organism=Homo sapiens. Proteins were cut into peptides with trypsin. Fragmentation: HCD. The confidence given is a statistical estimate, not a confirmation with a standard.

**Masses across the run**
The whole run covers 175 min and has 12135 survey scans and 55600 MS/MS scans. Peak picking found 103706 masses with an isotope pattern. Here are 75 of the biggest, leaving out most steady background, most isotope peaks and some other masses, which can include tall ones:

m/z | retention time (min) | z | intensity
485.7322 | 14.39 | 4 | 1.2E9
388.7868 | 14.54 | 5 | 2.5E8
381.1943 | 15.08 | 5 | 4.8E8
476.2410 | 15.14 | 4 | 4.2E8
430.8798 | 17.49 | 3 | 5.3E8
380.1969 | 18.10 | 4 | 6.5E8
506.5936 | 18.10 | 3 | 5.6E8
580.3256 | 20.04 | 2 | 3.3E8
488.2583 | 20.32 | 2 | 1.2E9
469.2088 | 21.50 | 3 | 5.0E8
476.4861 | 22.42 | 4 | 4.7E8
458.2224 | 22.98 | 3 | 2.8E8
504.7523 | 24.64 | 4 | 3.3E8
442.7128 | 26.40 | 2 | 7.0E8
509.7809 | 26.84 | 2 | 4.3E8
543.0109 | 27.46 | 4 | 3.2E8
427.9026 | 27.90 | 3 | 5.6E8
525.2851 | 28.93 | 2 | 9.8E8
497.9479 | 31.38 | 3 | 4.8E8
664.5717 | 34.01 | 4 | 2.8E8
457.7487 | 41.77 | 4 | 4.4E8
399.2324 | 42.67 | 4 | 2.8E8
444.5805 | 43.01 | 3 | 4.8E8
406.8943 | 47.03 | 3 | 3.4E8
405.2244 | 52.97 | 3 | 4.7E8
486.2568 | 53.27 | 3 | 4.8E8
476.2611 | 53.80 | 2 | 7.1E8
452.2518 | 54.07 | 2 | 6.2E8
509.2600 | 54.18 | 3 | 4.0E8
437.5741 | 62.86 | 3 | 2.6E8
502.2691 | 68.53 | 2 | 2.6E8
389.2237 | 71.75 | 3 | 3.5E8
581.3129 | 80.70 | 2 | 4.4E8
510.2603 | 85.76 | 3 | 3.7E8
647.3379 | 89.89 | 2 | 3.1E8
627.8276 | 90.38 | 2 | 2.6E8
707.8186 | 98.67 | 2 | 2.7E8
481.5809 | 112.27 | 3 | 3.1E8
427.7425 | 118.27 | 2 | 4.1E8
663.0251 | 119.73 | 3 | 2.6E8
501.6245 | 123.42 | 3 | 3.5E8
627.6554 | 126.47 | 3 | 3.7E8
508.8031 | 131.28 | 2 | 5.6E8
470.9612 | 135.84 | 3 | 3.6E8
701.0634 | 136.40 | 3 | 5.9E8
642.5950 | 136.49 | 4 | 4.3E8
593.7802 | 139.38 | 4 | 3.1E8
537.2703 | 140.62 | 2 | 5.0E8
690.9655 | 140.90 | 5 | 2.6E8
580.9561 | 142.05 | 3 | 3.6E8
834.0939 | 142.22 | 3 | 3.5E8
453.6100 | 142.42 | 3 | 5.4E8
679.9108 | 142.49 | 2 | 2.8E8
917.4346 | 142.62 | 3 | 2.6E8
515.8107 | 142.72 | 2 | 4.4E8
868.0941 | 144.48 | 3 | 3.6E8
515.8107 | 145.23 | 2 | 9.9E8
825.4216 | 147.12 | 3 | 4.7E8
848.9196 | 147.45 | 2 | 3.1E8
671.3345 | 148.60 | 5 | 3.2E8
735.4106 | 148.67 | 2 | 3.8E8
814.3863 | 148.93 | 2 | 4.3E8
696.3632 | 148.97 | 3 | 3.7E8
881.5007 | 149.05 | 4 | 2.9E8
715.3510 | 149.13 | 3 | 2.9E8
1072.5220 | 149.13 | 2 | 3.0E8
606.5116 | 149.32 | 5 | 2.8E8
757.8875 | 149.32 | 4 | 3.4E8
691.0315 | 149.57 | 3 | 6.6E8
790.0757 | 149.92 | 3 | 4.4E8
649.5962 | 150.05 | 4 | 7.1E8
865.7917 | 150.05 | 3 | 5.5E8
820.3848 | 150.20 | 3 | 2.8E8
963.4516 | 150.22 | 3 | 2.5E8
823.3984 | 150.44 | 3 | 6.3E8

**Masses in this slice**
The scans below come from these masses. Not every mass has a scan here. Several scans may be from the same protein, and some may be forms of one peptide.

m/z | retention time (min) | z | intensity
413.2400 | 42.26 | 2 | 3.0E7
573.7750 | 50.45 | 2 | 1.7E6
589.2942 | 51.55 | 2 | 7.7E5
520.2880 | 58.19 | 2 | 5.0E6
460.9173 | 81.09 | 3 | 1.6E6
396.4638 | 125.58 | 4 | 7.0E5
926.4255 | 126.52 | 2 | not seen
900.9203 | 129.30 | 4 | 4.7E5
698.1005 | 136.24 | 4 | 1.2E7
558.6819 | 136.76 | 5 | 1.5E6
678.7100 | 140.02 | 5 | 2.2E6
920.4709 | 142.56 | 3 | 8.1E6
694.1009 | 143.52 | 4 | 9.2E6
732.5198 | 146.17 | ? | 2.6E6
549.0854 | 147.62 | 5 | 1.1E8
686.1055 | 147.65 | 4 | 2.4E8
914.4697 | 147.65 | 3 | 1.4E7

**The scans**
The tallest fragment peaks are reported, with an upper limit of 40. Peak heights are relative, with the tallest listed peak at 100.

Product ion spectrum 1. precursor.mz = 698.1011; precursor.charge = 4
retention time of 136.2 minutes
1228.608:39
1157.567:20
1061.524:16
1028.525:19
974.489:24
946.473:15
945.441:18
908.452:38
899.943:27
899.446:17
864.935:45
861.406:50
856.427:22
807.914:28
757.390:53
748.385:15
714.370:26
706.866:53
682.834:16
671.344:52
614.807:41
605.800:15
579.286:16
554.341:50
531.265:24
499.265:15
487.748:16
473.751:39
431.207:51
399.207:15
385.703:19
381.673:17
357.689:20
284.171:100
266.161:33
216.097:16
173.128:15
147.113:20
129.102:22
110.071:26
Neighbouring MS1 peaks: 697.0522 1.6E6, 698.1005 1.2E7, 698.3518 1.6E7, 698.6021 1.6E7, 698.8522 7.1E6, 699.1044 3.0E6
Candidate sequences:
  VQRAVC[+57.0215]M[+15.9949]LSNTTAIAEAW[+31.9898]ARLDHK [favoured]
Source protein: Tubulin alpha-1A chain (TUBA1A, Q71U36) (or a close relative), if the peptide is right
Annotated peaks: imm H = 110.071, y1-H2O = 129.102, y1 = 147.113, int(NT) = 216.097, y2-H2O = 266.161, y2 = 284.171, b6 2+ = 357.689, b7 2+ = 431.207, b8 2+ = 487.748, b9 2+ = 531.265, b5 = 554.341, y9 2+ = 579.286, y10-H2O 2+ = 605.800, y10 2+ = 614.807, y11 2+ = 671.344, y12 2+ = 706.866, b6 = 714.370, y13-H2O 2+ = 748.385, y13 2+ = 757.390, y14 2+ = 807.914, y15-NH3 2+ = 856.427, b7 = 861.406, y15 2+ = 864.935, y16-H2O 2+ = 899.446, y16-NH3 2+ = 899.943, y16 2+ = 908.452, b8 = 974.489, y8 = 1028.525, b9 = 1061.524, y9 = 1157.567, y10 = 1228.608

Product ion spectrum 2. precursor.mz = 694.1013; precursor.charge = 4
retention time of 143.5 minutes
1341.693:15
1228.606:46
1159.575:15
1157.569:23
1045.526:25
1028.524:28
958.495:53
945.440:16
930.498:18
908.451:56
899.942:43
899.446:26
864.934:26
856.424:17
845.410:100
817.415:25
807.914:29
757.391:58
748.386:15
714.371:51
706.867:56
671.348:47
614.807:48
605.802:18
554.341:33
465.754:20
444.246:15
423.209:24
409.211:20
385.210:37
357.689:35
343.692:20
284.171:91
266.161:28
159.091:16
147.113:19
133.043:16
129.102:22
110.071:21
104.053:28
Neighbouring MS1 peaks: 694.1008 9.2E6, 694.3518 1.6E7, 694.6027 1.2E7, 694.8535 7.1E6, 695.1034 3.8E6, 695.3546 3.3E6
Candidate sequences:
  VQRAVC[+57.0215]MLSNTTAIAEAW[+31.9898]ARLDHK [favoured]
Source protein: Tubulin alpha-1A chain (TUBA1A, Q71U36) (or a close relative), if the peptide is right
Annotated peaks: imm M = 104.053, imm H = 110.071, y1-H2O = 129.102, imm C(cam) = 133.043, y1 = 147.113, imm W = 159.091, y2-H2O = 266.161, y2 = 284.171, b6 2+ = 357.689, int(AIAE) = 385.210, b7 2+ = 423.209, b5 = 554.341, y10-H2O 2+ = 605.802, y10 2+ = 614.807, y11 2+ = 671.348, y12 2+ = 706.867, b6 = 714.371, y13-H2O 2+ = 748.386, y13 2+ = 757.391, y14 2+ = 807.914, a7 = 817.415, b7 = 845.410, y15-NH3 2+ = 856.424, y15 2+ = 864.934, y16-H2O 2+ = 899.446, b17-H2O 2+ = 899.942, y16 2+ = 908.451, a8 = 930.498, b8 = 958.495, y8 = 1028.524, b9 = 1045.526, y9 = 1157.569, b10 = 1159.575, y10 = 1228.606, y11 = 1341.693

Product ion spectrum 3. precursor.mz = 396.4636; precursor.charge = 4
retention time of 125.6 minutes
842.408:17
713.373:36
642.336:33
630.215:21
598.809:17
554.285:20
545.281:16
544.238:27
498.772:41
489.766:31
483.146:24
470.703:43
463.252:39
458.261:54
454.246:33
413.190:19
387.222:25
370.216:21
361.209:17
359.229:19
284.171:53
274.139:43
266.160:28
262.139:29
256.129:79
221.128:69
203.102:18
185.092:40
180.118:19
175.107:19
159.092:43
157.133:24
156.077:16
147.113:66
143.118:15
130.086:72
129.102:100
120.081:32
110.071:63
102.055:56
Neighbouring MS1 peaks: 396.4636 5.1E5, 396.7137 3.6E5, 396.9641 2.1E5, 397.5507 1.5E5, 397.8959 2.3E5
Candidate sequences:
  TTAIAEAWARLDHK [secure]
Source protein: Tubulin alpha-1A chain (TUBA1A, Q71U36) (or a close relative)
Annotated peaks: imm E = 102.055, imm H = 110.071, y1-H2O = 129.102, y1-NH3 = 130.086, y1 = 147.113, imm W = 159.092, a2 = 175.107, b2-H2O = 185.092, b2 = 203.102, b3-H2O = 256.129, y2-H2O = 266.160, b3 = 274.139, y2 = 284.171, a4 = 359.229, y6-H2O 2+ = 361.209, y6 2+ = 370.216, b4 = 387.222, y7-H2O 2+ = 454.246, b5 = 458.261, y7 2+ = 463.252, y8-H2O 2+ = 489.766, y8 2+ = 498.772, y9-H2O 2+ = 554.285, y10 2+ = 598.809

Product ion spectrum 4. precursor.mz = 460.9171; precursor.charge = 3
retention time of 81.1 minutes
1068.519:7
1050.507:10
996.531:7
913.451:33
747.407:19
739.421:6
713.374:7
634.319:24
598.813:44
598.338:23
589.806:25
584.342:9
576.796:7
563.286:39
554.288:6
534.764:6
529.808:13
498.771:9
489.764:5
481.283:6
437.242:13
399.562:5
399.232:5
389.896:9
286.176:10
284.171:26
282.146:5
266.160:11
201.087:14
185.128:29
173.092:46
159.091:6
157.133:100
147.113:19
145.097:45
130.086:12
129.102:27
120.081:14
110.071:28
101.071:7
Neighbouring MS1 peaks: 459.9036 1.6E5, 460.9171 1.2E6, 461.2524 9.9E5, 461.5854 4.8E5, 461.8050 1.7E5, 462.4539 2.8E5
Against scan 3, the neutral mass is about 202.10 Da lighter. The peaks in common include that scan's y1, y2, y8 2+ and y10 2+. Moved by the same mass: scan 3's b4 to 185.128 (b2 here).
Candidate sequences:
  AIAEAWARLDHK [secure]
Source protein: Tubulin alpha-1A chain (TUBA1A, Q71U36) (or a close relative)
Annotated peaks: imm H = 110.071, y1-H2O = 129.102, y1-NH3 = 130.086, y1 = 147.113, a2 = 157.133, imm W = 159.091, int(AE-CO) = 173.092, b2 = 185.128, int(AE) = 201.087, y2-H2O = 266.160, y2 = 284.171, y8-H2O 2+ = 489.764, y8 2+ = 498.771, y9-H2O 2+ = 554.288, y9 2+ = 563.286, y10-H2O 2+ = 589.806, y10 2+ = 598.813, y6 = 739.421, y8 = 996.531

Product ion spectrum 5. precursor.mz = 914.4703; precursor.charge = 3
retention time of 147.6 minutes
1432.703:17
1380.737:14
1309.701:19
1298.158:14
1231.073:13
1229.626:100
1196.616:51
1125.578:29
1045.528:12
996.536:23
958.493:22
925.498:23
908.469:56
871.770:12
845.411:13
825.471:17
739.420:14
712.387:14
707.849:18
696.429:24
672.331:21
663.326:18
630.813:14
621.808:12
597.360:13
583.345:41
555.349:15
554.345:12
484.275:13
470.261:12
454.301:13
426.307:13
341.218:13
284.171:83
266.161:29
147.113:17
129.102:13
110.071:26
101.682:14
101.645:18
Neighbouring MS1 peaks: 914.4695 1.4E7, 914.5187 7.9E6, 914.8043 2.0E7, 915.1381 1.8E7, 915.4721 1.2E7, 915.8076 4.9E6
Compared with scan 3, this peptide measures about 1158.56 Da heavier. The peaks in common include that scan's y1 and y2. Shifted by that mass: that scan's b3 to 1432.703 (b13 here).
Candidate sequences:
  VQRAVC[+57.0215]MLSNTTAIAEAWARLDHK [secure]
Source protein: Tubulin alpha-1A chain (TUBA1A, Q71U36) (or a close relative)
Annotated peaks: imm H = 110.071, y1-H2O = 129.102, y1 = 147.113, y2-H2O = 266.161, y2 = 284.171, b5 = 554.345, b11-H2O 2+ = 621.808, b11 2+ = 630.813, b12-H2O 2+ = 672.331, b13-H2O 2+ = 707.849, y6 = 739.420, b7 = 845.411, parent-H2O 3+ = 908.469, y7 = 925.498, b8 = 958.493, y8 = 996.536, b9 = 1045.528, y9 = 1125.578, y10 = 1196.616, b22 2+ = 1229.626, b23 2+ = 1298.158, y11 = 1309.701, y12 = 1380.737, b13 = 1432.703

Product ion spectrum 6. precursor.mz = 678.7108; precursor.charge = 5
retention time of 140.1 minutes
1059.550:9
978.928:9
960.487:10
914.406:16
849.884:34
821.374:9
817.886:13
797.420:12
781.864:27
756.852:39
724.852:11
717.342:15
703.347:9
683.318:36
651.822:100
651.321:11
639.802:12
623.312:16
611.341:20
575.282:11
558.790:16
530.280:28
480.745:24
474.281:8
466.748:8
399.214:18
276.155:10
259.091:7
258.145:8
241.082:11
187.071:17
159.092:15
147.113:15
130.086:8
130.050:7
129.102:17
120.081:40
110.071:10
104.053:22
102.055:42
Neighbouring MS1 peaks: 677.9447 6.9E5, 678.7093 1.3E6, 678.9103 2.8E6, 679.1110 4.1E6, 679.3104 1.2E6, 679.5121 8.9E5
Candidate sequences:
  RAFVHWYVGEGMEEGEFSEAREDM[+15.9949]AALEK [secure]
Source protein: Tubulin alpha-1A chain (TUBA1A, Q71U36) (or a close relative)
Annotated peaks: imm E = 102.055, imm M = 104.053, imm H = 110.071, imm F = 120.081, y1-H2O = 129.102, y1-NH3 = 130.086, y1 = 147.113, imm W = 159.092, int(GE) = 187.071, int(EE-H2O) = 241.082, y2-H2O = 258.145, int(EE) = 259.091, y2 = 276.155, b6 2+ = 399.214, b4 = 474.281, b7 2+ = 480.745, b8 2+ = 530.280, b9 2+ = 558.790, y10 2+ = 575.282, b5 = 611.341, b10 2+ = 623.312, y11 2+ = 639.802, y12-CH4SO 2+ = 651.321, b11 2+ = 651.822, y12 2+ = 683.318, b12 2+ = 717.342, y13-CH4SO 2+ = 724.852, y13 2+ = 756.852, b13 2+ = 781.864, b6 = 797.420, y15-CH4SO 2+ = 817.886, y14 2+ = 821.374, y15 2+ = 849.884, y16 2+ = 914.406, b7 = 960.487, y17 2+ = 978.928, b8 = 1059.550

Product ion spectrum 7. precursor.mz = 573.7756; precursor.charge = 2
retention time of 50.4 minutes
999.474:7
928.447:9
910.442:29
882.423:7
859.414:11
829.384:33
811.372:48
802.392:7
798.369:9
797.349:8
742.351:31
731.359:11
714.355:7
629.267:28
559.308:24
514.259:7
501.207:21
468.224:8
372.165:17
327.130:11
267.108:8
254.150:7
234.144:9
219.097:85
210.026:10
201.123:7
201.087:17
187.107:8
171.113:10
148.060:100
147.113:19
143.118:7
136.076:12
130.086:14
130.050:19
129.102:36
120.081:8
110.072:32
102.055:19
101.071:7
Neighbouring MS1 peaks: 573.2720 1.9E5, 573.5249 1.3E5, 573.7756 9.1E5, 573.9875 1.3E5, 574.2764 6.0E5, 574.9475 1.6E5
Candidate sequences:
  AYHEQLSVAE [secure]
Source protein: Tubulin alpha-1A chain (TUBA1A, Q71U36) (or a close relative)
Annotated peaks: imm Q = 101.071, imm E = 102.055, imm H = 110.072, y1-H2O = 130.050, imm Y = 136.076, int(VA-CO) = 143.118, y1 = 148.060, int(VA) = 171.113, int(SV) = 187.107, y2-H2O = 201.087, int(LS) = 201.123, y2 = 219.097, int(HE) = 267.108, b3 = 372.165, b4 = 501.207, b5 = 629.267, a6 = 714.355, b6 = 742.351, b7-H2O = 811.372, b7 = 829.384, b8-H2O = 910.442, b8 = 928.447

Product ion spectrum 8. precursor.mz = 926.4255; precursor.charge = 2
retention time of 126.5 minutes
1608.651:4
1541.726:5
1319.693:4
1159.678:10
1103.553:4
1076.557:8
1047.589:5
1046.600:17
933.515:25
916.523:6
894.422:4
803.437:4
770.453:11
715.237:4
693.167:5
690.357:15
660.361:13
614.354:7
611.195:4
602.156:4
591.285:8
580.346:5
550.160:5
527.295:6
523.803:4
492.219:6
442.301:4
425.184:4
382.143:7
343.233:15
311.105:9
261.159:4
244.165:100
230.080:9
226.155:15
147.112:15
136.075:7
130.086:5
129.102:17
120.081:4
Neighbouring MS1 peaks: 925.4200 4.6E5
Candidate sequences:
  YM[+15.9949]AC[+47.9847]C[+57.0215]LLYRGDVVPK [probable]
Source protein: Tubulin alpha-1A chain (TUBA1A, Q71U36) (or a close relative)
Annotated peaks: y1-H2O = 129.102, y1-NH3 = 130.086, imm Y = 136.075, y1 = 147.112, y2-H2O = 226.155, y2 = 244.165, b2 = 311.105, y3 = 343.233, b3 = 382.143, y4 = 442.301, int(YRGD) = 492.219, y9 2+ = 523.803, y10 2+ = 580.346, y6 = 614.354, y11 2+ = 660.361, b5 = 693.167, y7 = 770.453, parent-CH4SO 2+ = 894.422, y8 = 933.515, y9 = 1046.600, y10 = 1159.678

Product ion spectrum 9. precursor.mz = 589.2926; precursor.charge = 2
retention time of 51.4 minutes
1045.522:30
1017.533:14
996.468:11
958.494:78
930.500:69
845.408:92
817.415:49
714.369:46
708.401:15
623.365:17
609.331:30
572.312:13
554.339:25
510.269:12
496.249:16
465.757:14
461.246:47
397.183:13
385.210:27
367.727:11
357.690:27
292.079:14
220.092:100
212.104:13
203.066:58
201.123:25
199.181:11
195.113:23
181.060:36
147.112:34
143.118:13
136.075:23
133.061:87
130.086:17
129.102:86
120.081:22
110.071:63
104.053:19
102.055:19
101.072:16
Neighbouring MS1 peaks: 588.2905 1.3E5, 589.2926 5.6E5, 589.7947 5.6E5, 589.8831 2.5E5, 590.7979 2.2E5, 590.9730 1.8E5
Relative to scan 5, the neutral mass is about 1563.82 Da lighter. Shared peaks include that scan's b5, b7, b8 and b9.
Candidate sequences:
  VQRAVC[+57.0215]MLSN [secure]
Source protein: Tubulin alpha-1A chain (TUBA1A, Q71U36) (or a close relative)
Annotated peaks: imm Q = 101.072, imm M = 104.053, y1 = 133.061, int(LS) = 201.123, y2-NH3 = 203.066, y2 = 220.092, int(C[+57.0215]M) = 292.079, b6 2+ = 357.690, b5 = 554.339, b6 = 714.369, a7 = 817.415, b7 = 845.408, a8 = 930.500, b8 = 958.494, a9 = 1017.533, b9 = 1045.522

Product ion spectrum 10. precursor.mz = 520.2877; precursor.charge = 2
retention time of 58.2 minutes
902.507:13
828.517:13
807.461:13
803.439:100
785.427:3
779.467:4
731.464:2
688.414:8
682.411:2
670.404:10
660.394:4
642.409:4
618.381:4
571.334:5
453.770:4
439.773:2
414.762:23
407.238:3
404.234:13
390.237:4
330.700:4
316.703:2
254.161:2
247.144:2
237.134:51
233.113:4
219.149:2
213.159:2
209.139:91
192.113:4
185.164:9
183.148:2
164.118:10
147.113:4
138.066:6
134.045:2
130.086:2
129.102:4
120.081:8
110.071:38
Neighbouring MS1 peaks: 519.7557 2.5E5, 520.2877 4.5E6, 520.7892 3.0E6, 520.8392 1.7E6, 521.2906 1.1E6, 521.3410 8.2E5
Candidate sequences:
  HVPRAVFVD [secure]
Source protein: Tubulin alpha-1A chain (TUBA1A, Q71U36) (or a close relative)
Annotated peaks: imm H = 110.071, imm F = 120.081, y1 = 134.045, a2 = 209.139, int(VF-CO) = 219.149, y2 = 233.113, b2 = 237.134, int(VF) = 247.144, int(PR) = 254.161, b6 2+ = 330.700, b7 2+ = 404.234, b8 2+ = 453.770, int(PRAVF) = 571.334, b6 = 660.394, int(PRAVFV) = 670.404, a7 = 779.467, y7-H2O = 785.427, y7 = 803.439, b7 = 807.461, y8 = 902.507

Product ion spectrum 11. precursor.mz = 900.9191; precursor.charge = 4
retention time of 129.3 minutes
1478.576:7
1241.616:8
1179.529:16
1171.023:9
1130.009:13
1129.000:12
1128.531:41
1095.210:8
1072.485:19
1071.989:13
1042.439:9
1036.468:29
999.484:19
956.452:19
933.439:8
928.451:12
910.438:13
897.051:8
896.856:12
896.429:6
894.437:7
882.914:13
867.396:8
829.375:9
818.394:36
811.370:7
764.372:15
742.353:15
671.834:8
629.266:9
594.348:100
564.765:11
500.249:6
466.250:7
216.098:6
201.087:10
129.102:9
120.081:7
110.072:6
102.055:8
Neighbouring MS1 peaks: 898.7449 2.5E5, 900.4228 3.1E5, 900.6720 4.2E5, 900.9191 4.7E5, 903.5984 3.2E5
Against scan 7, the neutral mass is about 2454.11 Da heavier. Recurring here: that scan's b5, b6, b7 and b8.
Candidate sequences:
  AYHEQLSVAEITNAC[+57.0215]FEPANQMVKC[+57.0215]DPRHGK [probable]
Source protein: Tubulin alpha-1A chain (TUBA1A, Q71U36) (or a close relative)
Annotated peaks: imm E = 102.055, imm H = 110.072, imm F = 120.081, y1-H2O = 129.102, int(AE) = 201.087, int(TN) = 216.098, b9 2+ = 500.249, b10 2+ = 564.765, y5 = 594.348, b5 = 629.266, b12 2+ = 671.834, b6 = 742.353, b14 2+ = 764.372, b7-H2O = 811.370, b7 = 829.375, parent-H2O 4+ = 896.429, b8-H2O = 910.438, b8 = 928.451, b9 = 999.484, b10 = 1128.531, y19 2+ = 1130.009, b11 = 1241.616

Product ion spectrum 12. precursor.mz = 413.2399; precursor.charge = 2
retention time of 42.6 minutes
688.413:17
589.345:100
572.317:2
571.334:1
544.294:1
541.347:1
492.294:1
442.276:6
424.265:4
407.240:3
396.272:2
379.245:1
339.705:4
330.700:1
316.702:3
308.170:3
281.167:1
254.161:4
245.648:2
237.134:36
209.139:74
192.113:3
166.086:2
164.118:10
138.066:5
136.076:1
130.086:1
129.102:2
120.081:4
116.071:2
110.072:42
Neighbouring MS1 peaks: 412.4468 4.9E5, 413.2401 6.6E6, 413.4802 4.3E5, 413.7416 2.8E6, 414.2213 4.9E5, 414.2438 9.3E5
Relative to scan 10, the neutral mass is about 214.10 Da lighter. Shared peaks include scan 10's b2 and b6 2+. Moved by the same mass: that scan's y7 to 589.345 (y5 here), y8 to 688.413 (y6 here).
Candidate sequences:
  HVPRAVF [secure]
Source protein: Tubulin alpha-1A chain (TUBA1A, Q71U36) (or a close relative)
Annotated peaks: imm H = 110.072, imm F = 120.081, y1 = 166.086, a2 = 209.139, b2 = 237.134, b4 2+ = 245.648, int(PR) = 254.161, b5 2+ = 281.167, b6 2+ = 330.700, int(VPRA) = 424.265, y4 = 492.294, b5-NH3 = 544.294, y5-NH3 = 572.317, y5 = 589.345, y6 = 688.413

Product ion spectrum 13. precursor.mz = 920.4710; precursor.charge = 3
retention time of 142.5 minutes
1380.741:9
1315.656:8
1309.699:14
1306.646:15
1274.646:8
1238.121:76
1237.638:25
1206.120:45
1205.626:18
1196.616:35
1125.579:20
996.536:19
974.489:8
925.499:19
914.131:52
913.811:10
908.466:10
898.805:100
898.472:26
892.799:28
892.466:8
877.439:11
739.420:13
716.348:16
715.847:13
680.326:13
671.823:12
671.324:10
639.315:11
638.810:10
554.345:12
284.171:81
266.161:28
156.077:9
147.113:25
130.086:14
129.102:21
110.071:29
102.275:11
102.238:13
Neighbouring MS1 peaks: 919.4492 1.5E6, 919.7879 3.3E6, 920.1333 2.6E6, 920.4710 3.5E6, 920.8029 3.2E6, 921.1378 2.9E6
Candidate sequences:
  VQRAVC[+57.0215]M[+15.9949]LSNTTAIAEAWARLDHK at M+2 [secure]
Source protein: Tubulin alpha-1A chain (TUBA1A, Q71U36) (or a close relative)
Annotated peaks: imm H = 110.071, y1-H2O = 129.102, y1-NH3 = 130.086, y1 = 147.113, y2-H2O = 266.161, y2 = 284.171, b5 = 554.345, b11 2+ = 638.810, b11 2+ isotope = 639.315, b12-H2O 2+ = 680.326, b13-H2O 2+ = 715.847, b13-H2O 2+ isotope = 716.348, y6 = 739.420, y16 2+ = 892.466, parent-CH4SO 3+ = 898.472, parent-CH4SO 3+ isotope = 898.805, y7-NH3 = 908.466, parent-NH3 3+ = 914.131, y7 = 925.499, b8 = 974.489, y8 = 996.536, y9 = 1125.579, y10 = 1196.616, y11 = 1309.699, y12 = 1380.741

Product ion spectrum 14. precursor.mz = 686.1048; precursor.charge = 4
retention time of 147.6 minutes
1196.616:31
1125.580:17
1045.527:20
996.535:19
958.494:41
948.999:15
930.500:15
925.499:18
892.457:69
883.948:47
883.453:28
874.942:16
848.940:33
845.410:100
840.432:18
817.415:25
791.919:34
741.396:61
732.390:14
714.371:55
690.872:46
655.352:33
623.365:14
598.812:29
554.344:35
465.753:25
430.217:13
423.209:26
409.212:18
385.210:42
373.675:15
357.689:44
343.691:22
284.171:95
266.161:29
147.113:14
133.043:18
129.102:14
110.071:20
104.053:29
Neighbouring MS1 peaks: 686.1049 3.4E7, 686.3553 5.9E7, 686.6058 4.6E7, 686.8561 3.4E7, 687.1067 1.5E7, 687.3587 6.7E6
The same neutral mass as scan 5, at another charge and at about the same time. The peaks in common include scan 5's b8, b9, y1, y2, y7, y8, y9 and y10.
Candidate sequences:
  VQRAVC[+57.0215]MLSNTTAIAEAWARLDHK [secure]
Source protein: Tubulin alpha-1A chain (TUBA1A, Q71U36) (or a close relative)
Annotated peaks: imm M = 104.053, imm H = 110.071, y1-H2O = 129.102, imm C(cam) = 133.043, y1 = 147.113, y2-H2O = 266.161, y2 = 284.171, b6 2+ = 357.689, int(AIAE) = 385.210, b7 2+ = 423.209, b5 = 554.344, y10 2+ = 598.812, y11 2+ = 655.352, y12 2+ = 690.872, b6 = 714.371, y13-H2O 2+ = 732.390, y13 2+ = 741.396, y14 2+ = 791.919, a7 = 817.415, y15-NH3 2+ = 840.432, b7 = 845.410, y15 2+ = 848.940, y16-H2O 2+ = 883.453, y16-NH3 2+ = 883.948, y16 2+ = 892.457, y7 = 925.499, a8 = 930.500, y17 2+ = 948.999, b8 = 958.494, y8 = 996.535, b9 = 1045.527, y9 = 1125.580, y10 = 1196.616

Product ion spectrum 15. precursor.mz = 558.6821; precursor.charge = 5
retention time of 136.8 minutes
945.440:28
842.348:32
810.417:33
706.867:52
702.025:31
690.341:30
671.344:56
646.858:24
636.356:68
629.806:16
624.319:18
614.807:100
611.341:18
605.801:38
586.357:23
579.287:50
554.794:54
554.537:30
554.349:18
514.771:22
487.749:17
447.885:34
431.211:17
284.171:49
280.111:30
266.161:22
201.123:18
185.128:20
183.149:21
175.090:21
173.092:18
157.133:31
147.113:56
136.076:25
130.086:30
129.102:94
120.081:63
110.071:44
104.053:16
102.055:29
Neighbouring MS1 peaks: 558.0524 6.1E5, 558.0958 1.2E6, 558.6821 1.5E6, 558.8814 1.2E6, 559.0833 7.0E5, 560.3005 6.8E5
Candidate sequences:
  VQRAVC[+57.0215]M[+15.9949]LSNTTAIAEAW[+31.9898]ARLDHK [outside chance]
Source protein: Tubulin alpha-1A chain (TUBA1A, Q71U36) (or a close relative), if the peptide is right
Annotated peaks: imm E = 102.055, imm M = 104.053, imm H = 110.071, y1-H2O = 129.102, y1-NH3 = 130.086, y1 = 147.113, int(AI-CO) = 157.133, int(TA) = 173.092, int(AI) = 185.128, int(LS) = 201.123, y2-H2O = 266.161, y2 = 284.171, b7 2+ = 431.211, b8 2+ = 487.749, y8 2+ = 514.771, y9 2+ = 579.287, y10-H2O 2+ = 605.801, y10 2+ = 614.807, b11-H2O 2+ = 629.806, y11 2+ = 671.344, y12 2+ = 706.867

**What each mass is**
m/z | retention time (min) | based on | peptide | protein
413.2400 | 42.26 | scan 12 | HVPRAVF | TUBA1A (or a close relative)
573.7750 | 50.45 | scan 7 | AYHEQLSVAE | TUBA1A (or a close relative)
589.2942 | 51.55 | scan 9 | VQRAVC[+57.0215]MLSN | TUBA1A (or a close relative)
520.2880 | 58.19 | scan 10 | HVPRAVFVD | TUBA1A (or a close relative)
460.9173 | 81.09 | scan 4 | AIAEAWARLDHK | TUBA1A (or a close relative)
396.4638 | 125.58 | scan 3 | TTAIAEAWARLDHK | TUBA1A (or a close relative)
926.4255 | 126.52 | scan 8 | YM[+15.9949]AC[+47.9847]C[+57.0215]LLYRGDVVPK | TUBA1A (or a close relative)
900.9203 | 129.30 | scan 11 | AYHEQLSVAEITNAC[+57.0215]FEPANQMVKC[+57.0215]DPRHGK | TUBA1A (or a close relative)
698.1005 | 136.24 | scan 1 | VQRAVC[+57.0215]M[+15.9949]LSNTTAIAEAW[+31.9898]ARLDHK (uncertain) | TUBA1A (or a close relative), if the peptide is right
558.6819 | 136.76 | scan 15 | VQRAVC[+57.0215]M[+15.9949]LSNTTAIAEAW[+31.9898]ARLDHK (only a guess) | TUBA1A (or a close relative), if the peptide is right
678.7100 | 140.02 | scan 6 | RAFVHWYVGEGMEEGEFSEAREDM[+15.9949]AALEK | TUBA1A (or a close relative)
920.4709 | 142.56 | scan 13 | VQRAVC[+57.0215]M[+15.9949]LSNTTAIAEAWARLDHK at M+2 | TUBA1A (or a close relative)
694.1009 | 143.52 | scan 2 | VQRAVC[+57.0215]MLSNTTAIAEAW[+31.9898]ARLDHK (uncertain) | TUBA1A (or a close relative), if the peptide is right
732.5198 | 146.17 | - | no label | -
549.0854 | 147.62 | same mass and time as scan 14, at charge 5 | VQRAVC[+57.0215]MLSNTTAIAEAWARLDHK | TUBA1A (or a close relative)
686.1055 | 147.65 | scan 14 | VQRAVC[+57.0215]MLSNTTAIAEAWARLDHK | TUBA1A (or a close relative)
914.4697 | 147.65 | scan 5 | VQRAVC[+57.0215]MLSNTTAIAEAWARLDHK | TUBA1A (or a close relative)

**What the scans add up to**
- Scans 3, 4, 5, 6, 7, 8, 9, 10, 11, 12, 13 and 14: 10 peptides of Tubulin alpha-1A chain (TUBA1A, Q71U36). These scans cover residues 61-69, 281-326, 371-394 and 402-430 of its 451 residues. Each could also come from a close relative. Scans 1, 2 and 15 may belong here too.